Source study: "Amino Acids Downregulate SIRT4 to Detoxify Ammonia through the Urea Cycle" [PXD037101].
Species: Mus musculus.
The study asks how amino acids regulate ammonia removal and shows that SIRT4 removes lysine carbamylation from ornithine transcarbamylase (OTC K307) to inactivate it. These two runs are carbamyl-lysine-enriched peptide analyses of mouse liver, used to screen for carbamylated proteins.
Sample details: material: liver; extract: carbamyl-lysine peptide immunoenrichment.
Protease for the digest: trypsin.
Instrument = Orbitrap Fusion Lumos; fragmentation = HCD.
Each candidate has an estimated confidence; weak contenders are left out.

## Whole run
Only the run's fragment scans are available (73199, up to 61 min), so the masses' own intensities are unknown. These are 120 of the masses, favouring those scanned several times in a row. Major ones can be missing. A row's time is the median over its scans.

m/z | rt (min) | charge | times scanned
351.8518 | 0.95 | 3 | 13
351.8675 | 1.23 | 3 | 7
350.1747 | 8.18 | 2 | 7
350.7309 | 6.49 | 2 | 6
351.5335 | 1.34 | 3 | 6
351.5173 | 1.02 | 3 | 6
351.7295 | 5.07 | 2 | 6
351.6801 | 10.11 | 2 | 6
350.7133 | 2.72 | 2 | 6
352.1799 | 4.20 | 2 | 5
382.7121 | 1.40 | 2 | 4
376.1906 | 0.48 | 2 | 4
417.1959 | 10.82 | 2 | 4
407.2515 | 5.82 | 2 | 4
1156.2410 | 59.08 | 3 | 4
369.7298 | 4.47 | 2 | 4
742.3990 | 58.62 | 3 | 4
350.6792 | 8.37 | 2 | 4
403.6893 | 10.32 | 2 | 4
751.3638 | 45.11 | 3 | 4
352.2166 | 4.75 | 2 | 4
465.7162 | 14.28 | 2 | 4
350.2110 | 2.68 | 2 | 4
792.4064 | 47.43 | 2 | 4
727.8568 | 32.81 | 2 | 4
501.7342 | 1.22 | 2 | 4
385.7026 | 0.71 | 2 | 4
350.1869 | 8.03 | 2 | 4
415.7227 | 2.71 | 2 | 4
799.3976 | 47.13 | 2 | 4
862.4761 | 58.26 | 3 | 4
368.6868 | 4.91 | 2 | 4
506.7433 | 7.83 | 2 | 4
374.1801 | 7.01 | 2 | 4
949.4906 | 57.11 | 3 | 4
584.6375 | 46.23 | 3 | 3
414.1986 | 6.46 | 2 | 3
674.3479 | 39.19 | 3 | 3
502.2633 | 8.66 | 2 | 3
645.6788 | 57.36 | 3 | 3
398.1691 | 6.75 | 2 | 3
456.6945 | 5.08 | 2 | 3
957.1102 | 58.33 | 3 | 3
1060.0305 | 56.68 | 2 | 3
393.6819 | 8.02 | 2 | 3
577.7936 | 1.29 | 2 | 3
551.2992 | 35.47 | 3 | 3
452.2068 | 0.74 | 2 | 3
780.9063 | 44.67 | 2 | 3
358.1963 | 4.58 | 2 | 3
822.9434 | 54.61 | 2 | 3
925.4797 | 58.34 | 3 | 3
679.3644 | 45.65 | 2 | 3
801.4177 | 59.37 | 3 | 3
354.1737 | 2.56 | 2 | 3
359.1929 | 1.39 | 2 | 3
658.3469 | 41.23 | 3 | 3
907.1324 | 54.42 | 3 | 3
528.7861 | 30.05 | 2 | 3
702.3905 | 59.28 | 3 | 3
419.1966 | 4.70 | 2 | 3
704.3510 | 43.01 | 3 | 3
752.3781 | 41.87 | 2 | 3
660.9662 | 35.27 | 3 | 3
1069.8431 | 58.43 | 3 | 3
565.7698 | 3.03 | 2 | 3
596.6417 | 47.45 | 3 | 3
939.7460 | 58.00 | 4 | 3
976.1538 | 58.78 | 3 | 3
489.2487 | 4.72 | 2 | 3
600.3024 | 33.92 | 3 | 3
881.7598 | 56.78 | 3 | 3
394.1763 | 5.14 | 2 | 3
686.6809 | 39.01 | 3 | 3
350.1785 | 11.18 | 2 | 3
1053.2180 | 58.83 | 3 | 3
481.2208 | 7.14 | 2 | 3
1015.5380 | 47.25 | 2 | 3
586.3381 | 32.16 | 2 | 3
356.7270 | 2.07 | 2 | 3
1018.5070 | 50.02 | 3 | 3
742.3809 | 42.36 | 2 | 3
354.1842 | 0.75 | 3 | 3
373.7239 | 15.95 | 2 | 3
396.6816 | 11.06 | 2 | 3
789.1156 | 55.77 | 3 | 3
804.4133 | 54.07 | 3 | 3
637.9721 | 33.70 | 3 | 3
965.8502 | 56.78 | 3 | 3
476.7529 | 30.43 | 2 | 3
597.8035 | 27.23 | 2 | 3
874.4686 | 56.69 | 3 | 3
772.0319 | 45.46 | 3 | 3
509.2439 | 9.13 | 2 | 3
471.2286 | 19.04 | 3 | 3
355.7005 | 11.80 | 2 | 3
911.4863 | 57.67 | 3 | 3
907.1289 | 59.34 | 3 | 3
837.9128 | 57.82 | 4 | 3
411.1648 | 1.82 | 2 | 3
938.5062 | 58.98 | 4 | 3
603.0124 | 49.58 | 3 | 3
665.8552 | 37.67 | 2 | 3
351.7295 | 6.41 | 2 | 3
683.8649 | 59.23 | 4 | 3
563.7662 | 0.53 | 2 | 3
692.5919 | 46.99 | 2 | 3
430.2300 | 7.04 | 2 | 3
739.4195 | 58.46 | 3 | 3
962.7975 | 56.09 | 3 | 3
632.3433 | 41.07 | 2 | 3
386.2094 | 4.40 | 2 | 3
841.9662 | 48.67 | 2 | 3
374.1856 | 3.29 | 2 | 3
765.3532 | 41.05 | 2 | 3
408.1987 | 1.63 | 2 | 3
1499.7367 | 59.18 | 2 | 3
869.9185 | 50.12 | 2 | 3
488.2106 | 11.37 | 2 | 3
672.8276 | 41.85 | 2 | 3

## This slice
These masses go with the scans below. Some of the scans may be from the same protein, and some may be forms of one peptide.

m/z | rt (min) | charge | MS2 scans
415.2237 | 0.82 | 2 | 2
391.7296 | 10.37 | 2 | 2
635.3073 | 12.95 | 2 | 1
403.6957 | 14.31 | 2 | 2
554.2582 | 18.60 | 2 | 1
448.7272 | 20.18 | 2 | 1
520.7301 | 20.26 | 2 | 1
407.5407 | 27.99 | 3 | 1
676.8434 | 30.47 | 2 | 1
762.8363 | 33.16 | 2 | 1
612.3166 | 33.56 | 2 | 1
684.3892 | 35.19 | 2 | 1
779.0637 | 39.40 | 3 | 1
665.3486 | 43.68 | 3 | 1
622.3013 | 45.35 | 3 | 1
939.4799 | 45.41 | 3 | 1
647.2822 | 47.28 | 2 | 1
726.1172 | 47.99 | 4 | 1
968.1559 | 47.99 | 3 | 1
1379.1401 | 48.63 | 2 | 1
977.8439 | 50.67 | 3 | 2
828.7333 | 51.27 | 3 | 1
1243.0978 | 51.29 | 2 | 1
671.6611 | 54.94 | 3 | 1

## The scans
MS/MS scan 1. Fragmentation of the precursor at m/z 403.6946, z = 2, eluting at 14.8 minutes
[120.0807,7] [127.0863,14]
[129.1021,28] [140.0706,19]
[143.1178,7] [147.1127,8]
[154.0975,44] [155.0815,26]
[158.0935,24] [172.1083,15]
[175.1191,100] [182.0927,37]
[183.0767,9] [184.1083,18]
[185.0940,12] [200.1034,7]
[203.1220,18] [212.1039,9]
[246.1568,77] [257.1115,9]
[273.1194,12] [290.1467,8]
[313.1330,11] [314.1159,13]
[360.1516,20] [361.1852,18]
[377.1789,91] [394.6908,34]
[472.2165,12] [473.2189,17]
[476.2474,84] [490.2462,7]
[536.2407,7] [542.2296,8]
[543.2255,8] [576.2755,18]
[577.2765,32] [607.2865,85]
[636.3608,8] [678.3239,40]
Hits:
  QAMVSDR, confident
Protein: ATP-binding cassette sub-family D member 2 (Abcd2, Q61285)
Ions assigned:
[120.0807,7][unknown] [127.0863,14][unknown]
[129.1021,28][unknown] [140.0706,19][unknown]
[143.1178,7][unknown] [147.1127,8][unknown]
[154.0975,44][unknown] [155.0815,26][unknown]
[158.0935,24][y1-NH3] [172.1083,15][a2]
[175.1191,100][y1] [182.0927,37][b2-H2O]
[183.0767,9][b2-NH3] [184.1083,18][unknown]
[185.0940,12][unknown] [200.1034,7][b2]
[203.1220,18][unknown] [212.1039,9][unknown]
[246.1568,77][unknown] [257.1115,9][unknown]
[273.1194,12][y2-NH3] [290.1467,8][y2]
[313.1330,11][b3-H2O] [314.1159,13][b3-NH3]
[360.1516,20][y3-NH3] [361.1852,18][unknown]
[377.1789,91][y3] [394.6908,34][precursor-H2O^2]
[472.2165,12][unknown] [473.2189,17][unknown]
[476.2474,84][y4] [490.2462,7][unknown]
[536.2407,7][unknown] [542.2296,8][unknown]
[543.2255,8][unknown] [576.2755,18][unknown]
[577.2765,32][unknown] [607.2865,85][y5]
[636.3608,8][unknown] [678.3239,40][y6]

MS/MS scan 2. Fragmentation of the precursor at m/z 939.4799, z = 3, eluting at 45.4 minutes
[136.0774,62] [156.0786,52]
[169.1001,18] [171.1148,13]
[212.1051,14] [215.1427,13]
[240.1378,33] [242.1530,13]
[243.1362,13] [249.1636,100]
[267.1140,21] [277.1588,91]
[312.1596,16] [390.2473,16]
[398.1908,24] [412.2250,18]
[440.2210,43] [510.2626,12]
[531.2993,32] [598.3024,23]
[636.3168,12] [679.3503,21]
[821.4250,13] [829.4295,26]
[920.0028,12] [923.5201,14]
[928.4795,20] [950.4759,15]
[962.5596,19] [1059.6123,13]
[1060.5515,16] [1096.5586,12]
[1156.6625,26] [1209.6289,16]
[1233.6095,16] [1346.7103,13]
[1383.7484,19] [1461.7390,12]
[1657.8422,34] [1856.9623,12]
Hits:
  LYLEGTGINPTPVDLHEQQLSLNQH, probable
Protein: NAD kinase 2, mitochondrial (Nadk2, Q8C5H8)
Ions assigned:
[136.0774,62][imm Y] [156.0786,52][y1]
[169.1001,18][unknown] [171.1148,13][int GI]
[212.1051,14][int NP] [215.1427,13][int LE-CO]
[240.1378,33][unknown] [242.1530,13][int QL]
[243.1362,13][int LE] [249.1636,100][a2]
[267.1140,21][y2-NH3] [277.1588,91][b2]
[312.1596,16][int PVD] [390.2473,16][b3]
[398.1908,24][unknown] [412.2250,18][unknown]
[440.2210,43][unknown] [510.2626,12][int PTPVD]
[531.2993,32][unknown] [598.3024,23][y5]
[636.3168,12][unknown] [679.3503,21][unknown]
[821.4250,13][unknown] [829.4295,26][y14^2]
[920.0028,12][unknown] [923.5201,14][unknown]
[928.4795,20][y16^2] [950.4759,15][y8-NH3]
[962.5596,19][unknown] [1059.6123,13][unknown]
[1060.5515,16][unknown] [1096.5586,12][y9]
[1156.6625,26][unknown] [1209.6289,16][unknown]
[1233.6095,16][y10] [1346.7103,13][y11]
[1383.7484,19][unknown] [1461.7390,12][y12]
[1657.8422,34][y14] [1856.9623,12][unknown]

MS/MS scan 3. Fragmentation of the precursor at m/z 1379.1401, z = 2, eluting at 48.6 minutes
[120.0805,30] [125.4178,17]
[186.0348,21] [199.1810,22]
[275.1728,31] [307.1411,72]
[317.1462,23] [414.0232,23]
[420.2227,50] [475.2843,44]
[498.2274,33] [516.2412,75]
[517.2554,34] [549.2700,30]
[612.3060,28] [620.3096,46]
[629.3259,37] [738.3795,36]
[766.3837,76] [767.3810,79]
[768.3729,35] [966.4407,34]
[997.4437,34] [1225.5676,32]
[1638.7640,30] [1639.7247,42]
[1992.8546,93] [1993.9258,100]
Hits:
  SSAAQAIHPGYGFLSENMEFAELC[+57.0215]K, probable
Protein: Methylcrotonoyl-CoA carboxylase subunit alpha, mitochondrial (Mccc1, Q99MR8)
Ions assigned:
[120.0805,30][imm F] [125.4178,17][unknown]
[186.0348,21][unknown] [199.1810,22][unknown]
[275.1728,31][unknown] [307.1411,72][y2]
[317.1462,23][b4] [414.0232,23][unknown]
[420.2227,50][y3] [475.2843,44][unknown]
[498.2274,33][b6-H2O] [516.2412,75][b6]
[517.2554,34][unknown] [549.2700,30][y4]
[612.3060,28][b7-NH3] [620.3096,46][y5]
[629.3259,37][b7] [738.3795,36][unknown]
[766.3837,76][b8] [767.3810,79][y6]
[768.3729,35][unknown] [966.4407,34][unknown]
[997.4437,34][unknown] [1225.5676,32][unknown]
[1638.7640,30][unknown] [1639.7247,42][unknown]
[1992.8546,93][unknown] [1993.9258,100][unknown]

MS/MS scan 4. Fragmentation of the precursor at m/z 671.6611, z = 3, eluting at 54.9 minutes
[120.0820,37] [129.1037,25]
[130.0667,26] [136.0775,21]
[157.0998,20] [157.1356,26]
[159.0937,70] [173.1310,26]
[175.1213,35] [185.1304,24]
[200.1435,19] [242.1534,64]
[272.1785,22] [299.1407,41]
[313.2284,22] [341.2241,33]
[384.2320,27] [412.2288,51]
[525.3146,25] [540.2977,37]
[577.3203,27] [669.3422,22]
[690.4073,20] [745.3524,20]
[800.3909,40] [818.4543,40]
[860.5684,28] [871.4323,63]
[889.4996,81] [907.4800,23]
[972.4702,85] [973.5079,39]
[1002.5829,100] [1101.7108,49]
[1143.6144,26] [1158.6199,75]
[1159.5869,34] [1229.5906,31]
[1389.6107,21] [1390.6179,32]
Hits:
  PSNLIVC[+57.0215]AWTAMEHIDR, probable
Protein: Phytanoyl-CoA dioxygenase, peroxisomal (Phyh, O35386)
Ions assigned:
[120.0820,37][unknown] [129.1037,25][unknown]
[130.0667,26][unknown] [136.0775,21][unknown]
[157.0998,20][a2] [157.1356,26][unknown]
[159.0937,70][imm W] [173.1310,26][unknown]
[175.1213,35][y1] [185.1304,24][unknown]
[200.1435,19][unknown] [242.1534,64][unknown]
[272.1785,22][unknown] [299.1407,41][b3]
[313.2284,22][unknown] [341.2241,33][int NLI]
[384.2320,27][a4] [412.2288,51][b4]
[525.3146,25][b5] [540.2977,37][y4]
[577.3203,27][unknown] [669.3422,22][y5]
[690.4073,20][unknown] [745.3524,20][unknown]
[800.3909,40][y6] [818.4543,40][unknown]
[860.5684,28][unknown] [871.4323,63][y7]
[889.4996,81][unknown] [907.4800,23][unknown]
[972.4702,85][y8] [973.5079,39][unknown]
[1002.5829,100][unknown] [1101.7108,49][unknown]
[1143.6144,26][unknown] [1158.6199,75][unknown]
[1159.5869,34][unknown] [1229.5906,31][y10]
[1389.6107,21][y11] [1390.6179,32][y11 iso1]

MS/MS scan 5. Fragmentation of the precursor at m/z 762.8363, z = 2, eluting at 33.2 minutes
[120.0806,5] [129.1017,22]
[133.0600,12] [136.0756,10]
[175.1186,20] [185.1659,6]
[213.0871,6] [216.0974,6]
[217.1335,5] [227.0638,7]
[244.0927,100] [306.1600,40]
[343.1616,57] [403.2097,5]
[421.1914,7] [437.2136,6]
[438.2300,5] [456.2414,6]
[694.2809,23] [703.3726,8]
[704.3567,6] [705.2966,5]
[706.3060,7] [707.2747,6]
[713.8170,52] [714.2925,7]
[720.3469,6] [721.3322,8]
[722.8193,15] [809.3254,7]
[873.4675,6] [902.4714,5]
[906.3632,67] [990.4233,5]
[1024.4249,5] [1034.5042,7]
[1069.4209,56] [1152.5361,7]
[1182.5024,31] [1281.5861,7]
Hits:
  DQVIYPDSADDMR, confident
Protein: ATP-binding cassette sub-family D member 2 (Abcd2, Q61285)
Ions assigned:
[120.0806,5][unknown] [129.1017,22][unknown]
[133.0600,12][unknown] [136.0756,10][imm Y]
[175.1186,20][y1] [185.1659,6][unknown]
[213.0871,6][int PD] [216.0974,6][a2]
[217.1335,5][unknown] [227.0638,7][b2-NH3]
[244.0927,100][b2] [306.1600,40][y2]
[343.1616,57][b3] [403.2097,5][unknown]
[421.1914,7][y3] [437.2136,6][unknown]
[438.2300,5][b4-H2O] [456.2414,6][b4]
[694.2809,23][y6] [703.3726,8][unknown]
[704.3567,6][unknown] [705.2966,5][unknown]
[706.3060,7][unknown] [707.2747,6][unknown]
[713.8170,52][unknown] [714.2925,7][unknown]
[720.3469,6][unknown] [721.3322,8][unknown]
[722.8193,15][unknown] [809.3254,7][y7]
[873.4675,6][unknown] [902.4714,5][unknown]
[906.3632,67][y8] [990.4233,5][unknown]
[1024.4249,5][unknown] [1034.5042,7][unknown]
[1069.4209,56][y9] [1152.5361,7][unknown]
[1182.5024,31][y10] [1281.5861,7][y11]

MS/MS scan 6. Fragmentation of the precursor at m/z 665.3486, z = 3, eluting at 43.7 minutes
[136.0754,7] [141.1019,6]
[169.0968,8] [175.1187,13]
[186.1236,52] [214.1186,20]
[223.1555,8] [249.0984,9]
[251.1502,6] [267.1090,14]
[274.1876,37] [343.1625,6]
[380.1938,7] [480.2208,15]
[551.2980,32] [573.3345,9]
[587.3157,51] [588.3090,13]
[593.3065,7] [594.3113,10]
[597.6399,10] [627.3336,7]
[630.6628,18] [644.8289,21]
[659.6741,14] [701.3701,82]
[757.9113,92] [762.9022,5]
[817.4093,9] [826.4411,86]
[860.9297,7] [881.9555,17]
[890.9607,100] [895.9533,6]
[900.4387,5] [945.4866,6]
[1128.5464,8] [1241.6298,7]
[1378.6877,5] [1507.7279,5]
Hits:
  NVEHIIDSLRDEGIEVR, confident
Protein: NAD kinase 2, mitochondrial (Nadk2, Q8C5H8)
Ions assigned:
[136.0754,7][unknown] [141.1019,6][unknown]
[169.0968,8][unknown] [175.1187,13][y1]
[186.1236,52][a2] [214.1186,20][b2]
[223.1555,8][int HI-CO] [249.0984,9][int EH-H2O]
[251.1502,6][int HI] [267.1090,14][int EH]
[274.1876,37][y2] [343.1625,6][b3]
[380.1938,7][int EHI] [480.2208,15][b4]
[551.2980,32][y14^3] [573.3345,9][y5]
[587.3157,51][y10^2] [588.3090,13][unknown]
[593.3065,7][b5] [594.3113,10][y15^3]
[597.6399,10][unknown] [627.3336,7][y16^3]
[630.6628,18][unknown] [644.8289,21][y11^2]
[659.6741,14][precursor-NH3^3] [701.3701,82][y12^2]
[757.9113,92][y13^2] [762.9022,5][unknown]
[817.4093,9][y7] [826.4411,86][y14^2]
[860.9297,7][b15^2] [881.9555,17][y15-H2O^2]
[890.9607,100][y15^2] [895.9533,6][unknown]
[900.4387,5][unknown] [945.4866,6][unknown]
[1128.5464,8][unknown] [1241.6298,7][unknown]
[1378.6877,5][unknown] [1507.7279,5][unknown]

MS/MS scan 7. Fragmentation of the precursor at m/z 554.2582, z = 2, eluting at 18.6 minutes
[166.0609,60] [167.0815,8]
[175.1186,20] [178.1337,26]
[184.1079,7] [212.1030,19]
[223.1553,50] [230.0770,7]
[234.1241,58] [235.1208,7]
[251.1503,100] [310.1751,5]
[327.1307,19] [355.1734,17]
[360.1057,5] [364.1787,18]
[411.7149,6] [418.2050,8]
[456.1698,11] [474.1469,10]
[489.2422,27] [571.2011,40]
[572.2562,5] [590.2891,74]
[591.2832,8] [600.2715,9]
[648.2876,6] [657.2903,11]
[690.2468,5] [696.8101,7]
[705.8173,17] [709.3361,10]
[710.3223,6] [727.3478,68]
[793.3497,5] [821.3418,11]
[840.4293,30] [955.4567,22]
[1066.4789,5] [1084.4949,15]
Hits:
  AEAYSPAENR, probable
Protein: ATP-binding cassette sub-family D member 2 (Abcd2, Q61285)
Ions assigned:
[166.0609,60][unknown] [167.0815,8][unknown]
[175.1186,20][y1] [178.1337,26][unknown]
[184.1079,7][unknown] [212.1030,19][unknown]
[223.1553,50][unknown] [230.0770,7][unknown]
[234.1241,58][unknown] [235.1208,7][unknown]
[251.1503,100][unknown] [310.1751,5][unknown]
[327.1307,19][unknown] [355.1734,17][unknown]
[360.1057,5][unknown] [364.1787,18][unknown]
[411.7149,6][unknown] [418.2050,8][y3]
[456.1698,11][unknown] [474.1469,10][unknown]
[489.2422,27][y4] [571.2011,40][unknown]
[572.2562,5][unknown] [590.2891,74][unknown]
[591.2832,8][unknown] [600.2715,9][unknown]
[648.2876,6][unknown] [657.2903,11][unknown]
[690.2468,5][unknown] [696.8101,7][unknown]
[705.8173,17][unknown] [709.3361,10][unknown]
[710.3223,6][unknown] [727.3478,68][unknown]
[793.3497,5][unknown] [821.3418,11][unknown]
[840.4293,30][unknown] [955.4567,22][unknown]
[1066.4789,5][unknown] [1084.4949,15][unknown]
Probably co-isolated: LHPNDEDIHTANER, charge 3, m/z 554.26; its peaks: 251.1503 b2, 590.2891 y5, 727.3478 y6, 821.3418 b7, 840.4293 y7, 955.4567 y8, 1084.4949 y9

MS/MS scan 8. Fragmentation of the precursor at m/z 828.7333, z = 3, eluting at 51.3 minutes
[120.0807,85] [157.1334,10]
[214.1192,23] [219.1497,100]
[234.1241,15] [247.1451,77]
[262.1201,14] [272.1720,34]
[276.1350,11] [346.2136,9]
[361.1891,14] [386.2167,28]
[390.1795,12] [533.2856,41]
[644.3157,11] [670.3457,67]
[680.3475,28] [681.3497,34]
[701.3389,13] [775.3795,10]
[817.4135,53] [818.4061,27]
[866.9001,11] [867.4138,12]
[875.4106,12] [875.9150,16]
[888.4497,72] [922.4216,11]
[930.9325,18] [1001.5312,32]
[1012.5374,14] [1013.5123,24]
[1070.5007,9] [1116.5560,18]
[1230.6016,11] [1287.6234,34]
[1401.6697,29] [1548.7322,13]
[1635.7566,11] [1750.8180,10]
Hits:
  FVVNFQNSFNGNDIAFHFNPR, confident
Protein: Galectin-9 (Lgals9, O08573)
Ions assigned:
[120.0807,85][imm F] [157.1334,10][unknown]
[214.1192,23][int VN] [219.1497,100][a2]
[234.1241,15][int NF-CO] [247.1451,77][b2]
[262.1201,14][int NF] [272.1720,34][y2]
[276.1350,11][int FQ] [346.2136,9][b3]
[361.1891,14][int VNF] [386.2167,28][y3]
[390.1795,12][int NFQ] [533.2856,41][y4]
[644.3157,11][y11^2] [670.3457,67][y5]
[680.3475,28][unknown] [681.3497,34][unknown]
[701.3389,13][y12^2] [775.3795,10][unknown]
[817.4135,53][y6] [818.4061,27][unknown]
[866.9001,11][y15-NH3^2] [867.4138,12][unknown]
[875.4106,12][y15^2] [875.9150,16][y15^2 iso1]
[888.4497,72][y7] [922.4216,11][unknown]
[930.9325,18][y16-NH3^2] [1001.5312,32][y8]
[1012.5374,14][unknown] [1013.5123,24][unknown]
[1070.5007,9][unknown] [1116.5560,18][y9]
[1230.6016,11][y10] [1287.6234,34][y11]
[1401.6697,29][y12] [1548.7322,13][y13]
[1635.7566,11][y14] [1750.8180,10][unknown]

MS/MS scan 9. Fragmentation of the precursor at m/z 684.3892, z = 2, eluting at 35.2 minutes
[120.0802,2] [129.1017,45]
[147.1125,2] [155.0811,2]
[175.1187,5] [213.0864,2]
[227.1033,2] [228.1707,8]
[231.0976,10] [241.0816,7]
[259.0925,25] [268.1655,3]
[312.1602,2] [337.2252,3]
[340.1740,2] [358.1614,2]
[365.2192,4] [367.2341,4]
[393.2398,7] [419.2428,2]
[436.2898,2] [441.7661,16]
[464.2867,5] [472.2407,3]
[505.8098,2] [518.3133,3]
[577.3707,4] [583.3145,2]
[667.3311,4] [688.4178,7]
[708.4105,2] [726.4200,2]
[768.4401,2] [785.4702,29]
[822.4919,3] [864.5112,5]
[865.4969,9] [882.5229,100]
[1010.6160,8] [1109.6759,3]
Hits:
  EEVKPPGIVIMR, confident
Protein: Phytanoyl-CoA dioxygenase, peroxisomal (Phyh, O35386)
Ions assigned:
[120.0802,2][unknown] [129.1017,45][unknown]
[147.1125,2][unknown] [155.0811,2][int PG]
[175.1187,5][y1] [213.0864,2][unknown]
[227.1033,2][unknown] [228.1707,8][int VK]
[231.0976,10][a2] [241.0816,7][b2-H2O]
[259.0925,25][b2] [268.1655,3][int PGI]
[312.1602,2][unknown] [337.2252,3][unknown]
[340.1740,2][unknown] [358.1614,2][b3]
[365.2192,4][int PPGI] [367.2341,4][int PGIV]
[393.2398,7][y7^2] [419.2428,2][y3]
[436.2898,2][unknown] [441.7661,16][y8^2]
[464.2867,5][int PPGIV] [472.2407,3][unknown]
[505.8098,2][y9^2] [518.3133,3][y4]
[577.3707,4][int PPGIVI] [583.3145,2][b5]
[667.3311,4][unknown] [688.4178,7][y6]
[708.4105,2][unknown] [726.4200,2][unknown]
[768.4401,2][y7-NH3] [785.4702,29][y7]
[822.4919,3][unknown] [864.5112,5][unknown]
[865.4969,9][y8-NH3] [882.5229,100][y8]
[1010.6160,8][y9] [1109.6759,3][y10]

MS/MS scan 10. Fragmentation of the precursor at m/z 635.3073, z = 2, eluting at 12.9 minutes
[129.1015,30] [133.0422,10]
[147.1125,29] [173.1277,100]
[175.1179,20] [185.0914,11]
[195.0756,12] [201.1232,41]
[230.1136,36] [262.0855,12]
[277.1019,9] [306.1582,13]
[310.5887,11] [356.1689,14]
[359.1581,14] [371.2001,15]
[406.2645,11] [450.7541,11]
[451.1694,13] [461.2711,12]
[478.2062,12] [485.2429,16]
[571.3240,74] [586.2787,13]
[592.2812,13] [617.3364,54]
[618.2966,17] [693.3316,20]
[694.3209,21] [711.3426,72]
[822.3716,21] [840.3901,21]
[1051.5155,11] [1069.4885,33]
Hits:
  TVTQEPENHSK, confident
Protein: ATP-binding cassette sub-family D member 2 (Abcd2, Q61285)
Ions assigned:
[129.1015,30][y1-H2O] [133.0422,10][unknown]
[147.1125,29][y1] [173.1277,100][a2]
[175.1179,20][unknown] [185.0914,11][unknown]
[195.0756,12][unknown] [201.1232,41][b2]
[230.1136,36][int TQ] [262.0855,12][unknown]
[277.1019,9][unknown] [306.1582,13][unknown]
[310.5887,11][unknown] [356.1689,14][y6^2]
[359.1581,14][int TQE] [371.2001,15][y3]
[406.2645,11][unknown] [450.7541,11][unknown]
[451.1694,13][unknown] [461.2711,12][unknown]
[478.2062,12][int PENH] [485.2429,16][y4]
[571.3240,74][unknown] [586.2787,13][unknown]
[592.2812,13][unknown] [617.3364,54][unknown]
[618.2966,17][unknown] [693.3316,20][y6-H2O]
[694.3209,21][y6-NH3] [711.3426,72][y6]
[822.3716,21][y7-H2O] [840.3901,21][y7]
[1051.5155,11][unknown] [1069.4885,33][y9]

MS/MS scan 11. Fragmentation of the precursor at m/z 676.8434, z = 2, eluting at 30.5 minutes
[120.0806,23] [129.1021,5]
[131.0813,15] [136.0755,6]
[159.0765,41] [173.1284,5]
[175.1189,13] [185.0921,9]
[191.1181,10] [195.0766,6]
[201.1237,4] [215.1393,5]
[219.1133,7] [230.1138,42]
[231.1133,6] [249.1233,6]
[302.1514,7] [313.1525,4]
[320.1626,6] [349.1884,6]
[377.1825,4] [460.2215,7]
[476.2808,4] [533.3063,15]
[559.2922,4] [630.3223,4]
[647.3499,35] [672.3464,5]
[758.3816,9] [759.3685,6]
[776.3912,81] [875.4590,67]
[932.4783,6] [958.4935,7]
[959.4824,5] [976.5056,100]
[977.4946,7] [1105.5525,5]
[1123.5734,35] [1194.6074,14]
Hits:
  SAAFTVENGSTIR, confident
Protein: Kynurenine/alpha-aminoadipate aminotransferase, mitochondrial (Aadat, Q9WVM8)
Ions assigned:
[120.0806,23][imm F] [129.1021,5][unknown]
[131.0813,15][a2] [136.0755,6][unknown]
[159.0765,41][b2] [173.1284,5][int TV-CO]
[175.1189,13][y1] [185.0921,9][unknown]
[191.1181,10][int AF-CO] [195.0766,6][unknown]
[201.1237,4][int TV] [215.1393,5][int TI]
[219.1133,7][int AF] [230.1138,42][b3]
[231.1133,6][int FT-H2O] [249.1233,6][int FT]
[302.1514,7][int AFT-H2O] [313.1525,4][unknown]
[320.1626,6][int AFT] [349.1884,6][a4]
[377.1825,4][b4] [460.2215,7][b5-H2O]
[476.2808,4][y4] [533.3063,15][y5]
[559.2922,4][b6-H2O] [630.3223,4][y6-NH3]
[647.3499,35][y6] [672.3464,5][unknown]
[758.3816,9][y7-H2O] [759.3685,6][y7-NH3]
[776.3912,81][y7] [875.4590,67][y8]
[932.4783,6][unknown] [958.4935,7][y9-H2O]
[959.4824,5][y9-NH3] [976.5056,100][y9]
[977.4946,7][unknown] [1105.5525,5][unknown]
[1123.5734,35][y10] [1194.6074,14][y11]

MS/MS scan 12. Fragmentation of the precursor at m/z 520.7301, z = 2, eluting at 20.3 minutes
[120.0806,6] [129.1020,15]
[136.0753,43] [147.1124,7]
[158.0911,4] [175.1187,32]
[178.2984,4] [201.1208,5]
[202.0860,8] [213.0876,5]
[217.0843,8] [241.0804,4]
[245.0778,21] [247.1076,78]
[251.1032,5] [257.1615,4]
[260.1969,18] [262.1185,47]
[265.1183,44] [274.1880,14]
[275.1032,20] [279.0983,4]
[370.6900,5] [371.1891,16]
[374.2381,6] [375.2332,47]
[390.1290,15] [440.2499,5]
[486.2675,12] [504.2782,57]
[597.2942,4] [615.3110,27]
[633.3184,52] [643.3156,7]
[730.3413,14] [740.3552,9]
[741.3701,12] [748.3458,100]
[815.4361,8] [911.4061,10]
Hits:
  EYDEETVR, confident
Protein: NAD kinase 2, mitochondrial (Nadk2, Q8C5H8)
Ions assigned:
[120.0806,6][unknown] [129.1020,15][unknown]
[136.0753,43][imm Y] [147.1124,7][unknown]
[158.0911,4][y1-NH3] [175.1187,32][y1]
[178.2984,4][unknown] [201.1208,5][int TV]
[202.0860,8][unknown] [213.0876,5][unknown]
[217.0843,8][unknown] [241.0804,4][unknown]
[245.0778,21][int DE] [247.1076,78][unknown]
[251.1032,5][int YD-CO] [257.1615,4][y2-NH3]
[260.1969,18][unknown] [262.1185,47][unknown]
[265.1183,44][a2] [274.1880,14][y2]
[275.1032,20][b2-H2O] [279.0983,4][int YD]
[370.6900,5][unknown] [371.1891,16][unknown]
[374.2381,6][unknown] [375.2332,47][y3]
[390.1290,15][b3-H2O] [440.2499,5][unknown]
[486.2675,12][y4-H2O] [504.2782,57][y4]
[597.2942,4][unknown] [615.3110,27][y5-H2O]
[633.3184,52][y5] [643.3156,7][unknown]
[730.3413,14][y6-H2O] [740.3552,9][unknown]
[741.3701,12][unknown] [748.3458,100][y6]
[815.4361,8][unknown] [911.4061,10][y7]

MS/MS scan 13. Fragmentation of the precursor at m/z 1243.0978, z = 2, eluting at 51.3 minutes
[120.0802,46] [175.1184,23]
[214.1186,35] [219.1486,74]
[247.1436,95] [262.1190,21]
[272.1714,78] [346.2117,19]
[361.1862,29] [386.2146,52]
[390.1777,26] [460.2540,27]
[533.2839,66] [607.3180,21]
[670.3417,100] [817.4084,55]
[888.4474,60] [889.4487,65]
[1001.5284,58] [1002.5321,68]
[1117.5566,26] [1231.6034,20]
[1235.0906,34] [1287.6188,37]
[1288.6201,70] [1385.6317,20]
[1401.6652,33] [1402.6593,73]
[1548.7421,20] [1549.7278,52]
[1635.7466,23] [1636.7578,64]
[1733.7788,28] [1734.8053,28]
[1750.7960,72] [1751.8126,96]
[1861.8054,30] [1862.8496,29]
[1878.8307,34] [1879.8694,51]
Compared with scan 8, this peptide measures about 1.00 Da heavier. Recurring here: scan 8's y2, y3, y4, y5, y6, y7, y8 and y11. Moved by the same mass: scan 8's y12 to 1402.6593, y13 to 1549.7278, y14 to 1636.7578.
Hits:
  FVVNFQNSFN[+0.9840]GNDIAFHFNPR, likely
  FVVNFQNSFNGNDIAFHFNPR picked at isotope +1, unlikely
The 1 Da shift has two readings: isotope or deamidation.
Protein: Galectin-9 (Lgals9, O08573)
Ions assigned (best match):
[120.0802,46][imm F] [175.1184,23][y1]
[214.1186,35][int VN] [219.1486,74][a2]
[247.1436,95][b2] [262.1190,21][int NF]
[272.1714,78][y2] [346.2117,19][b3]
[361.1862,29][int VNF] [386.2146,52][y3]
[390.1777,26][int NFQ] [460.2540,27][b4]
[533.2839,66][y4] [607.3180,21][b5]
[670.3417,100][y5] [817.4084,55][y6]
[888.4474,60][y7] [889.4487,65][y7 iso1]
[1001.5284,58][y8] [1002.5321,68][y8 iso1]
[1117.5566,26][unknown] [1231.6034,20][unknown]
[1235.0906,34][unknown] [1287.6188,37][y11]
[1288.6201,70][unknown] [1385.6317,20][y12-NH3]
[1401.6652,33][unknown] [1402.6593,73][y12]
[1548.7421,20][unknown] [1549.7278,52][y13]
[1635.7466,23][unknown] [1636.7578,64][y14]
[1733.7788,28][y15-NH3] [1734.8053,28][unknown]
[1750.7960,72][y15] [1751.8126,96][y15 iso1]
[1861.8054,30][y16-NH3] [1862.8496,29][unknown]
[1878.8307,34][y16] [1879.8694,51][unknown]

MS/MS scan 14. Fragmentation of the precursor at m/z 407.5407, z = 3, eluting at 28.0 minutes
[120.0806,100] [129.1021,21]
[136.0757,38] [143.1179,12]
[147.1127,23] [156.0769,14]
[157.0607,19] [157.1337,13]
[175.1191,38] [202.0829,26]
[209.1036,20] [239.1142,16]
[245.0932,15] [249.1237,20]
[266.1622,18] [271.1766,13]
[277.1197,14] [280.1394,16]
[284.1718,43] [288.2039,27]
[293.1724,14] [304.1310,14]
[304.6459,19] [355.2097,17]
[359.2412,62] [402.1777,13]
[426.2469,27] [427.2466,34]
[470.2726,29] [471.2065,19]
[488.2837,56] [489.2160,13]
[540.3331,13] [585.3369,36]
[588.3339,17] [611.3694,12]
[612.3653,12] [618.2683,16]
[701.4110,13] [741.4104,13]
Hits:
  YTHSFPEALR, confident
Protein: NAD kinase 2, mitochondrial (Nadk2, Q8C5H8)
Ions assigned:
[120.0806,100][imm F] [129.1021,21][unknown]
[136.0757,38][imm Y] [143.1179,12][unknown]
[147.1127,23][unknown] [156.0769,14][unknown]
[157.0607,19][unknown] [157.1337,13][unknown]
[175.1191,38][y1] [202.0829,26][unknown]
[209.1036,20][unknown] [239.1142,16][int TH]
[245.0932,15][unknown] [249.1237,20][unknown]
[266.1622,18][unknown] [271.1766,13][y2-NH3]
[277.1197,14][unknown] [280.1394,16][unknown]
[284.1718,43][unknown] [288.2039,27][y2]
[293.1724,14][y5^2] [304.1310,14][unknown]
[304.6459,19][unknown] [355.2097,17][unknown]
[359.2412,62][y3] [402.1777,13][b3]
[426.2469,27][unknown] [427.2466,34][unknown]
[470.2726,29][y4-H2O] [471.2065,19][unknown]
[488.2837,56][y4] [489.2160,13][unknown]
[540.3331,13][unknown] [585.3369,36][y5]
[588.3339,17][unknown] [611.3694,12][unknown]
[612.3653,12][unknown] [618.2683,16][b5-H2O]
[701.4110,13][unknown] [741.4104,13][unknown]

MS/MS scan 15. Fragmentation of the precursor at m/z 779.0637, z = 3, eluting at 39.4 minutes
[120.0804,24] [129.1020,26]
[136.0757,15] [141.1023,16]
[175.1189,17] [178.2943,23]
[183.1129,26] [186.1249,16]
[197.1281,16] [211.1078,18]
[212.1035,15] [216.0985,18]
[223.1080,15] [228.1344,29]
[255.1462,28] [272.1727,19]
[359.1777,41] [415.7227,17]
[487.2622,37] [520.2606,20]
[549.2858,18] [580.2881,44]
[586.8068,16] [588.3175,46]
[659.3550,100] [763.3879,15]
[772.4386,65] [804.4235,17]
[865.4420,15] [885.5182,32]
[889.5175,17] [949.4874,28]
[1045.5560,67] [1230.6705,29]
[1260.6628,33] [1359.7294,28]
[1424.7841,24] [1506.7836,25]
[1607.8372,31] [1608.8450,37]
Hits:
  LNDGSQITFEK[+57.0215]C[+57.0215]LIATGGTPR, probable
Protein: Apoptosis-inducing factor 1, mitochondrial (Aifm1, Q9Z0X1)
Ions assigned:
[120.0804,24][imm F] [129.1020,26][unknown]
[136.0757,15][unknown] [141.1023,16][unknown]
[175.1189,17][y1] [178.2943,23][unknown]
[183.1129,26][unknown] [186.1249,16][unknown]
[197.1281,16][unknown] [211.1078,18][b2-NH3]
[212.1035,15][unknown] [216.0985,18][int SQ]
[223.1080,15][unknown] [228.1344,29][b2]
[255.1462,28][y2-NH3] [272.1727,19][y2]
[359.1777,41][unknown] [415.7227,17][unknown]
[487.2622,37][y5] [520.2606,20][unknown]
[549.2858,18][unknown] [580.2881,44][unknown]
[586.8068,16][unknown] [588.3175,46][y6]
[659.3550,100][y7] [763.3879,15][unknown]
[772.4386,65][y8] [804.4235,17][y14^2]
[865.4420,15][b15-H2O^2] [885.5182,32][y9]
[889.5175,17][unknown] [949.4874,28][unknown]
[1045.5560,67][y10] [1230.6705,29][y11]
[1260.6628,33][unknown] [1359.7294,28][y12]
[1424.7841,24][unknown] [1506.7836,25][y13]
[1607.8372,31][y14] [1608.8450,37][y14 iso1]

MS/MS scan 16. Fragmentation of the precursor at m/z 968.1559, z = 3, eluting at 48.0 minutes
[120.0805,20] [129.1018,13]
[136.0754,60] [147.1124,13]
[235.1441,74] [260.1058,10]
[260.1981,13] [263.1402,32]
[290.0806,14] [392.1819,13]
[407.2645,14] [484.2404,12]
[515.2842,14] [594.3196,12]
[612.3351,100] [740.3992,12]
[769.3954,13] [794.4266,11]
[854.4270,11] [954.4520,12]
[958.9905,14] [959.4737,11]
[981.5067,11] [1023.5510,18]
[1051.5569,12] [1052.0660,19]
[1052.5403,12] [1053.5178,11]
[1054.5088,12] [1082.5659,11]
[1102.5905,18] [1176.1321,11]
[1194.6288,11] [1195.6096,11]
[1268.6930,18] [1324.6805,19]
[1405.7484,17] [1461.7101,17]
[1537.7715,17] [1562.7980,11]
Hits:
  YVEC[+57.0215]FTGPN[+0.9840]IMALHGMLINKPPDVGK, possible
  YVEC[+57.0215]FTGPNIMALHGMLINKPPDVGK picked at isotope +1, possible
The 1 Da shift has two readings: isotope or deamidation.
Protein: Phytanoyl-CoA dioxygenase, peroxisomal (Phyh, O35386)
Ions assigned (best match):
[120.0805,20][imm F] [129.1018,13][y1-H2O]
[136.0754,60][imm Y] [147.1124,13][y1]
[235.1441,74][a2] [260.1058,10][unknown]
[260.1981,13][unknown] [263.1402,32][b2]
[290.0806,14][int EC[+57.0215]] [392.1819,13][b3]
[407.2645,14][unknown] [484.2404,12][unknown]
[515.2842,14][y5] [594.3196,12][y6-H2O]
[612.3351,100][y6] [740.3992,12][unknown]
[769.3954,13][unknown] [794.4266,11][unknown]
[854.4270,11][unknown] [954.4520,12][unknown]
[958.9905,14][unknown] [959.4737,11][unknown]
[981.5067,11][unknown] [1023.5510,18][y19^2]
[1051.5569,12][unknown] [1052.0660,19][y20^2]
[1052.5403,12][unknown] [1053.5178,11][unknown]
[1054.5088,12][unknown] [1082.5659,11][unknown]
[1102.5905,18][y21^2] [1176.1321,11][y22^2]
[1194.6288,11][unknown] [1195.6096,11][unknown]
[1268.6930,18][y12] [1324.6805,19][unknown]
[1405.7484,17][y13] [1461.7101,17][unknown]
[1537.7715,17][unknown] [1562.7980,11][unknown]

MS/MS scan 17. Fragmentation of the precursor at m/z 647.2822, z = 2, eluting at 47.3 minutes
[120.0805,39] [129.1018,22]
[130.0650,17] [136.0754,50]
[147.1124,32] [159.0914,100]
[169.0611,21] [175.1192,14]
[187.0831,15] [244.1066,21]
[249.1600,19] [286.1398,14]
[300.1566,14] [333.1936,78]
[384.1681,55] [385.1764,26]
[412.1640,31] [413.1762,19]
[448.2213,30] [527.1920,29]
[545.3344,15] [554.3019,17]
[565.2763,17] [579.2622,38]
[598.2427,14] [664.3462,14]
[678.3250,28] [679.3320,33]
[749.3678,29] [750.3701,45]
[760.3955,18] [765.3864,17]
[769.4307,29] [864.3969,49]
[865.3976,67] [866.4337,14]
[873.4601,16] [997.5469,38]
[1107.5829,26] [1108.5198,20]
Hits:
  EGGWDAVMDWK, confident
Protein: ATP-binding cassette sub-family D member 2 (Abcd2, Q61285)
Ions assigned:
[120.0805,39][unknown] [129.1018,22][y1-H2O]
[130.0650,17][unknown] [136.0754,50][unknown]
[147.1124,32][y1] [159.0914,100][imm W]
[169.0611,21][b2-H2O] [175.1192,14][unknown]
[187.0831,15][unknown] [244.1066,21][unknown]
[249.1600,19][unknown] [286.1398,14][int DAV]
[300.1566,14][unknown] [333.1936,78][y2]
[384.1681,55][unknown] [385.1764,26][unknown]
[412.1640,31][b4-H2O] [413.1762,19][unknown]
[448.2213,30][y3] [527.1920,29][b5-H2O]
[545.3344,15][unknown] [554.3019,17][unknown]
[565.2763,17][unknown] [579.2622,38][y4]
[598.2427,14][unknown] [664.3462,14][unknown]
[678.3250,28][y5] [679.3320,33][unknown]
[749.3678,29][y6] [750.3701,45][unknown]
[760.3955,18][unknown] [765.3864,17][unknown]
[769.4307,29][unknown] [864.3969,49][y7]
[865.3976,67][unknown] [866.4337,14][unknown]
[873.4601,16][unknown] [997.5469,38][unknown]
[1107.5829,26][unknown] [1108.5198,20][unknown]

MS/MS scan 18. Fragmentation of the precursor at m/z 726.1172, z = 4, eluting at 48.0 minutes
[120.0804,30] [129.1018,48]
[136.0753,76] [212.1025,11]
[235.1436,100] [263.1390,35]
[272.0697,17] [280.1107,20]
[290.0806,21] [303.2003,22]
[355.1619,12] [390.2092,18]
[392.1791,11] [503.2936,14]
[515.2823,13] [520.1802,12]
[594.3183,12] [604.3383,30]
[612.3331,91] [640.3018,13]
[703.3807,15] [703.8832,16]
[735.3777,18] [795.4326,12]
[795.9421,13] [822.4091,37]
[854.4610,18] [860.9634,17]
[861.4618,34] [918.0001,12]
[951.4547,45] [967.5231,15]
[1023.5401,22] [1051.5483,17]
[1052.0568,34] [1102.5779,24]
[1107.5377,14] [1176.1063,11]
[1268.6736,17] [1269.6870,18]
Hits:
  YVEC[+57.0215]FTGPNIMALHGMLINKPPDVGK, probable
Protein: Phytanoyl-CoA dioxygenase, peroxisomal (Phyh, O35386)
Ions assigned:
[120.0804,30][imm F] [129.1018,48][y1-H2O]
[136.0753,76][imm Y] [212.1025,11][int PN]
[235.1436,100][a2] [263.1390,35][b2]
[272.0697,17][int EC[+57.0215]-H2O] [280.1107,20][unknown]
[290.0806,21][int EC[+57.0215]] [303.2003,22][y3]
[355.1619,12][unknown] [390.2092,18][unknown]
[392.1791,11][b3] [503.2936,14][unknown]
[515.2823,13][y5] [520.1802,12][unknown]
[594.3183,12][y6-H2O] [604.3383,30][unknown]
[612.3331,91][y6] [640.3018,13][unknown]
[703.3807,15][y13^2] [703.8832,16][y13^2 iso1]
[735.3777,18][unknown] [795.4326,12][y15^2]
[795.9421,13][unknown] [822.4091,37][unknown]
[854.4610,18][y8] [860.9634,17][y16^2]
[861.4618,34][y16^2 iso1] [918.0001,12][unknown]
[951.4547,45][unknown] [967.5231,15][unknown]
[1023.5401,22][unknown] [1051.5483,17][y20^2]
[1052.0568,34][y20^2 iso1] [1102.5779,24][unknown]
[1107.5377,14][unknown] [1176.1063,11][unknown]
[1268.6736,17][y12] [1269.6870,18][y12 iso1]

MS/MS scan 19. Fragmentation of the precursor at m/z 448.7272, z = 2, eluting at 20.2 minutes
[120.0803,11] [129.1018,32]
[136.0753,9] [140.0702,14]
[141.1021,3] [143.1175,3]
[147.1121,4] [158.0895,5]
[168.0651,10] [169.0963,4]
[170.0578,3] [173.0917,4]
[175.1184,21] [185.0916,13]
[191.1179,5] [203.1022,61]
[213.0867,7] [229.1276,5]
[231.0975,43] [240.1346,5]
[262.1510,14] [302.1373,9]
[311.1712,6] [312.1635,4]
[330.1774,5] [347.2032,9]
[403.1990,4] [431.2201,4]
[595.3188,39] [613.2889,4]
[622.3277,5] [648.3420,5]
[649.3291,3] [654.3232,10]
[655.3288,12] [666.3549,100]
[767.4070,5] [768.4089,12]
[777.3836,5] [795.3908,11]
Hits:
  TEAFTTAR, confident
Protein: ATP-binding cassette sub-family D member 2 (Abcd2, Q61285)
Ions assigned:
[120.0803,11][imm F] [129.1018,32][unknown]
[136.0753,9][unknown] [140.0702,14][unknown]
[141.1021,3][unknown] [143.1175,3][unknown]
[147.1121,4][unknown] [158.0895,5][y1-NH3]
[168.0651,10][unknown] [169.0963,4][unknown]
[170.0578,3][unknown] [173.0917,4][int TA]
[175.1184,21][y1] [185.0916,13][unknown]
[191.1179,5][unknown] [203.1022,61][a2]
[213.0867,7][b2-H2O] [229.1276,5][y2-NH3]
[231.0975,43][b2] [240.1346,5][unknown]
[262.1510,14][unknown] [302.1373,9][b3]
[311.1712,6][unknown] [312.1635,4][unknown]
[330.1774,5][y3-NH3] [347.2032,9][y3]
[403.1990,4][unknown] [431.2201,4][y4-NH3]
[595.3188,39][y5] [613.2889,4][unknown]
[622.3277,5][unknown] [648.3420,5][y6-H2O]
[649.3291,3][y6-NH3] [654.3232,10][unknown]
[655.3288,12][unknown] [666.3549,100][y6]
[767.4070,5][unknown] [768.4089,12][unknown]
[777.3836,5][y7-H2O] [795.3908,11][y7]

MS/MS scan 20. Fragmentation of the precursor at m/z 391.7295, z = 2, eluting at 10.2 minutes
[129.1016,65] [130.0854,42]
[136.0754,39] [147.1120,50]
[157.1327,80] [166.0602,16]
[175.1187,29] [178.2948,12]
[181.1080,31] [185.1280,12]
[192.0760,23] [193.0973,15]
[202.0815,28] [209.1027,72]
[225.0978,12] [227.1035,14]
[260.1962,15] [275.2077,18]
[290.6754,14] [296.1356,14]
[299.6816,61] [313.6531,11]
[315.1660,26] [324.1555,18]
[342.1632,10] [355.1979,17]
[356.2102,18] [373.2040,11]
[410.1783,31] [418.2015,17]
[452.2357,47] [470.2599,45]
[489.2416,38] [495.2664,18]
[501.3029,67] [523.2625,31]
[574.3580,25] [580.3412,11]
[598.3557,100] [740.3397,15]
Hits: no reliable match

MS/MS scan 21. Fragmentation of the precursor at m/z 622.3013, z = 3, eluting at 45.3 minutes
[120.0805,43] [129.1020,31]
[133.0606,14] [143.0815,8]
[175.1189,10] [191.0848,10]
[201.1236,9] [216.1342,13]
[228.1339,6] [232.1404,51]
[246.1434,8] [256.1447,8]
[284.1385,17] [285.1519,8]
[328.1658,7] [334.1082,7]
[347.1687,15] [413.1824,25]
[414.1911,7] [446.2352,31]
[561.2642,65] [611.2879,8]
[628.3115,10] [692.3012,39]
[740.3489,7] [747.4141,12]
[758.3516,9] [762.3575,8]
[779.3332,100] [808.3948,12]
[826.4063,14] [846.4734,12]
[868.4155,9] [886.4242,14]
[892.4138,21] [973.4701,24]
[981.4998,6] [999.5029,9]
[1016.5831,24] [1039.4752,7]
Hits:
  SKPWEPTFLSMDVDGR, confident
Protein: Kynurenine/alpha-aminoadipate aminotransferase, mitochondrial (Aadat, Q9WVM8)
Ions assigned:
[120.0805,43][imm F] [129.1020,31][unknown]
[133.0606,14][unknown] [143.0815,8][unknown]
[175.1189,10][y1] [191.0848,10][unknown]
[201.1236,9][int LS] [216.1342,13][b2]
[228.1339,6][unknown] [232.1404,51][y2]
[246.1434,8][unknown] [256.1447,8][int PW-CO]
[284.1385,17][int PW] [285.1519,8][unknown]
[328.1658,7][unknown] [334.1082,7][int SMD]
[347.1687,15][y3] [413.1824,25][int PWE]
[414.1911,7][unknown] [446.2352,31][y4]
[561.2642,65][y5] [611.2879,8][b5-NH3]
[628.3115,10][b5] [692.3012,39][y6]
[740.3489,7][unknown] [747.4141,12][unknown]
[758.3516,9][int PWEPTF] [762.3575,8][unknown]
[779.3332,100][y7] [808.3948,12][b7-H2O]
[826.4063,14][b7] [846.4734,12][unknown]
[868.4155,9][unknown] [886.4242,14][unknown]
[892.4138,21][y8] [973.4701,24][b8]
[981.4998,6][unknown] [999.5029,9][unknown]
[1016.5831,24][unknown] [1039.4752,7][y9]

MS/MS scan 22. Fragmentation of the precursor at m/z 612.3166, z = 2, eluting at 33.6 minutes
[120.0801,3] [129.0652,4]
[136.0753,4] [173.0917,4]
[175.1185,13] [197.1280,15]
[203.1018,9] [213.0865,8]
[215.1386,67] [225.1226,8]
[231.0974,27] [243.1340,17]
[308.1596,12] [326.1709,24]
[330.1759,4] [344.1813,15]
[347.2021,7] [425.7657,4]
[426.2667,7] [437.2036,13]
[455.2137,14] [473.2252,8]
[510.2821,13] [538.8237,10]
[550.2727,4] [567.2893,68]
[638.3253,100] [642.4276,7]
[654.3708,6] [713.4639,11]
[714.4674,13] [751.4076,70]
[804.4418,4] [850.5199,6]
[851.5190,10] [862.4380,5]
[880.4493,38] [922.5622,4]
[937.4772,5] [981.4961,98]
Hits:
  EITELAGYTAR, confident
Protein: ATP-binding cassette sub-family D member 2 (Abcd2, Q61285)
Ions assigned:
[120.0801,3][unknown] [129.0652,4][int AG]
[136.0753,4][imm Y] [173.0917,4][int TA]
[175.1185,13][y1] [197.1280,15][unknown]
[203.1018,9][int TE-CO] [213.0865,8][int TE-H2O]
[215.1386,67][a2] [225.1226,8][b2-H2O]
[231.0974,27][int TE] [243.1340,17][b2]
[308.1596,12][unknown] [326.1709,24][b3-H2O]
[330.1759,4][y3-NH3] [344.1813,15][b3]
[347.2021,7][y3] [425.7657,4][unknown]
[426.2667,7][unknown] [437.2036,13][unknown]
[455.2137,14][b4-H2O] [473.2252,8][b4]
[510.2821,13][unknown] [538.8237,10][unknown]
[550.2727,4][unknown] [567.2893,68][y5]
[638.3253,100][y6] [642.4276,7][unknown]
[654.3708,6][unknown] [713.4639,11][unknown]
[714.4674,13][unknown] [751.4076,70][y7]
[804.4418,4][unknown] [850.5199,6][unknown]
[851.5190,10][unknown] [862.4380,5][y8-H2O]
[880.4493,38][y8] [922.5622,4][unknown]
[937.4772,5][unknown] [981.4961,98][y9]

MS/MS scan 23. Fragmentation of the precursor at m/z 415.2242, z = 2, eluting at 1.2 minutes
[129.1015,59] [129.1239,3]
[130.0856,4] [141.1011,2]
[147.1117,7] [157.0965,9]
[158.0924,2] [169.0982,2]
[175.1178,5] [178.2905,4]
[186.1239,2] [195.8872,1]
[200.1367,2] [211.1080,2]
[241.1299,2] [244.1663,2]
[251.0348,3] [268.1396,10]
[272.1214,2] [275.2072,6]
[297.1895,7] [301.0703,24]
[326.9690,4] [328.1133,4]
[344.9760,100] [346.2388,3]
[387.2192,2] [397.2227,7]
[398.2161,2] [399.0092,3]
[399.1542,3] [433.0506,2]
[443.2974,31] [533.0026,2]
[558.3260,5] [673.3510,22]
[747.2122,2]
Hits:
  GVDDPAKK, confident
Protein: Carboxylesterase 1C (Ces1c, P23953)
Ions assigned:
[129.1015,59][a2] [129.1239,3][unknown]
[130.0856,4][y1-NH3] [141.1011,2][int PA-CO]
[147.1117,7][y1] [157.0965,9][b2]
[158.0924,2][unknown] [169.0982,2][int PA]
[175.1178,5][unknown] [178.2905,4][unknown]
[186.1239,2][unknown] [195.8872,1][unknown]
[200.1367,2][int AK] [211.1080,2][unknown]
[241.1299,2][unknown] [244.1663,2][unknown]
[251.0348,3][unknown] [268.1396,10][unknown]
[272.1214,2][b3] [275.2072,6][y2]
[297.1895,7][int PAK] [301.0703,24][unknown]
[326.9690,4][unknown] [328.1133,4][int DDP]
[344.9760,100][unknown] [346.2388,3][y3]
[387.2192,2][unknown] [397.2227,7][unknown]
[398.2161,2][unknown] [399.0092,3][unknown]
[399.1542,3][unknown] [433.0506,2][unknown]
[443.2974,31][y4] [533.0026,2][unknown]
[558.3260,5][y5] [673.3510,22][y6]
[747.2122,2][unknown]

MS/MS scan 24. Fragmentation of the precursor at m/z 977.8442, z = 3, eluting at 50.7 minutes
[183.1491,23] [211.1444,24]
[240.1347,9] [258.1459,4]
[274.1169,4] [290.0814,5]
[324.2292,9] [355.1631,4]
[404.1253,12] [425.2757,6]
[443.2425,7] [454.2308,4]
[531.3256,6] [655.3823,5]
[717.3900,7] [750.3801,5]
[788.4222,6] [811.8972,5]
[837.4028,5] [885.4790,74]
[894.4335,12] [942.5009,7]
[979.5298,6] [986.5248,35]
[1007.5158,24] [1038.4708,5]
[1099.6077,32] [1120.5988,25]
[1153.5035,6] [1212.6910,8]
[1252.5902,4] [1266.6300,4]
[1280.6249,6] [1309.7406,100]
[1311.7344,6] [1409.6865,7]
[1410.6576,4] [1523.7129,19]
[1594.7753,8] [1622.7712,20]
Hits:
  GTVIDVDHGIIC[+57.0215]ENVPIITPAGEVVASR, confident
Protein: ATP-binding cassette sub-family D member 2 (Abcd2, Q61285)
Ions assigned:
[183.1491,23][int PI-CO] [211.1444,24][int PI]
[240.1347,9][b3-H2O] [258.1459,4][b3]
[274.1169,4][unknown] [290.0814,5][int C[+57.0215]E]
[324.2292,9][int PII] [355.1631,4][int PAGE]
[404.1253,12][int C[+57.0215]EN] [425.2757,6][int PIIT]
[443.2425,7][y9^2] [454.2308,4][int PAGEV]
[531.3256,6][y5] [655.3823,5][y13^2]
[717.3900,7][y7] [750.3801,5][unknown]
[788.4222,6][y8] [811.8972,5][b15^2]
[837.4028,5][b8] [885.4790,74][y9]
[894.4335,12][b9] [942.5009,7][unknown]
[979.5298,6][unknown] [986.5248,35][y10]
[1007.5158,24][b10] [1038.4708,5][unknown]
[1099.6077,32][y11] [1120.5988,25][b11]
[1153.5035,6][unknown] [1212.6910,8][y12]
[1252.5902,4][unknown] [1266.6300,4][unknown]
[1280.6249,6][b12] [1309.7406,100][y13]
[1311.7344,6][unknown] [1409.6865,7][b13]
[1410.6576,4][unknown] [1523.7129,19][b14]
[1594.7753,8][unknown] [1622.7712,20][b15]

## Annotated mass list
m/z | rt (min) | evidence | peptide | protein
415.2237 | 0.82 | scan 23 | GVDDPAKK | Ces1c
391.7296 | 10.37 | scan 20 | unlabelled | -
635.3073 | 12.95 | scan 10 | TVTQEPENHSK | Abcd2
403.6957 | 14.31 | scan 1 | QAMVSDR | Abcd2
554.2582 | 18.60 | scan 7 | AEAYSPAENR | Abcd2
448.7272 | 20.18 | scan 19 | TEAFTTAR | Abcd2
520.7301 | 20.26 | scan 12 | EYDEETVR | Nadk2
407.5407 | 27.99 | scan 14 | YTHSFPEALR | Nadk2
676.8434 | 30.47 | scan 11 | SAAFTVENGSTIR | Aadat
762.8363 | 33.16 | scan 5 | DQVIYPDSADDMR | Abcd2
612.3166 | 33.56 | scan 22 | EITELAGYTAR | Abcd2
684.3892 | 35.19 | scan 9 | EEVKPPGIVIMR | Phyh
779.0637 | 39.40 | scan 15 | LNDGSQITFEK[+57.0215]C[+57.0215]LIATGGTPR | Aifm1
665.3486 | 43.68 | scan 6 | NVEHIIDSLRDEGIEVR | Nadk2
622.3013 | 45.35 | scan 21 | SKPWEPTFLSMDVDGR | Aadat
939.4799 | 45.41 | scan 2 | LYLEGTGINPTPVDLHEQQLSLNQH | Nadk2
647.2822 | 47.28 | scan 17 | EGGWDAVMDWK | Abcd2
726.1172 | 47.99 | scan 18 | YVEC[+57.0215]FTGPNIMALHGMLINKPPDVGK | Phyh
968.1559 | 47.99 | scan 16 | YVEC[+57.0215]FTGPN[+0.9840]IMALHGMLINKPPDVGK (uncertain) | Phyh
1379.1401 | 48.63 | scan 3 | SSAAQAIHPGYGFLSENMEFAELC[+57.0215]K | Mccc1
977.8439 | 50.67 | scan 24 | GTVIDVDHGIIC[+57.0215]ENVPIITPAGEVVASR | Abcd2
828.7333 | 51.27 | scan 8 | FVVNFQNSFNGNDIAFHFNPR | Lgals9
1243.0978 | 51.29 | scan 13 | FVVNFQNSFN[+0.9840]GNDIAFHFNPR (uncertain) | Lgals9
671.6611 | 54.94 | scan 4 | PSNLIVC[+57.0215]AWTAMEHIDR | Phyh

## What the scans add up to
- Scans 1, 5, 7, 10, 17, 19, 22 and 24: 8 peptides of ATP-binding cassette sub-family D member 2 (Abcd2, Q61285). These scans cover residues 54-63, 381-395, 414-424, 443-453, 470-497, 560-572 and 597-607 of its 741 residues.
- Scans 2, 6, 12 and 14: 4 peptides of NAD kinase 2, mitochondrial (Nadk2, Q8C5H8). These scans cover residues 109-125, 131-138, 186-195 and 212-236 of its 452 residues.
- Scans 4, 9, 16 and 18: 3 peptides of Phytanoyl-CoA dioxygenase, peroxisomal (Phyh, O35386). These scans cover residues 91-102, 142-167 and 185-201 of its 338 residues.
- Scans 11 and 21: 2 peptides of Kynurenine/alpha-aminoadipate aminotransferase, mitochondrial (Aadat, Q9WVM8). These scans cover residues 50-62 and 239-254 of its 425 residues.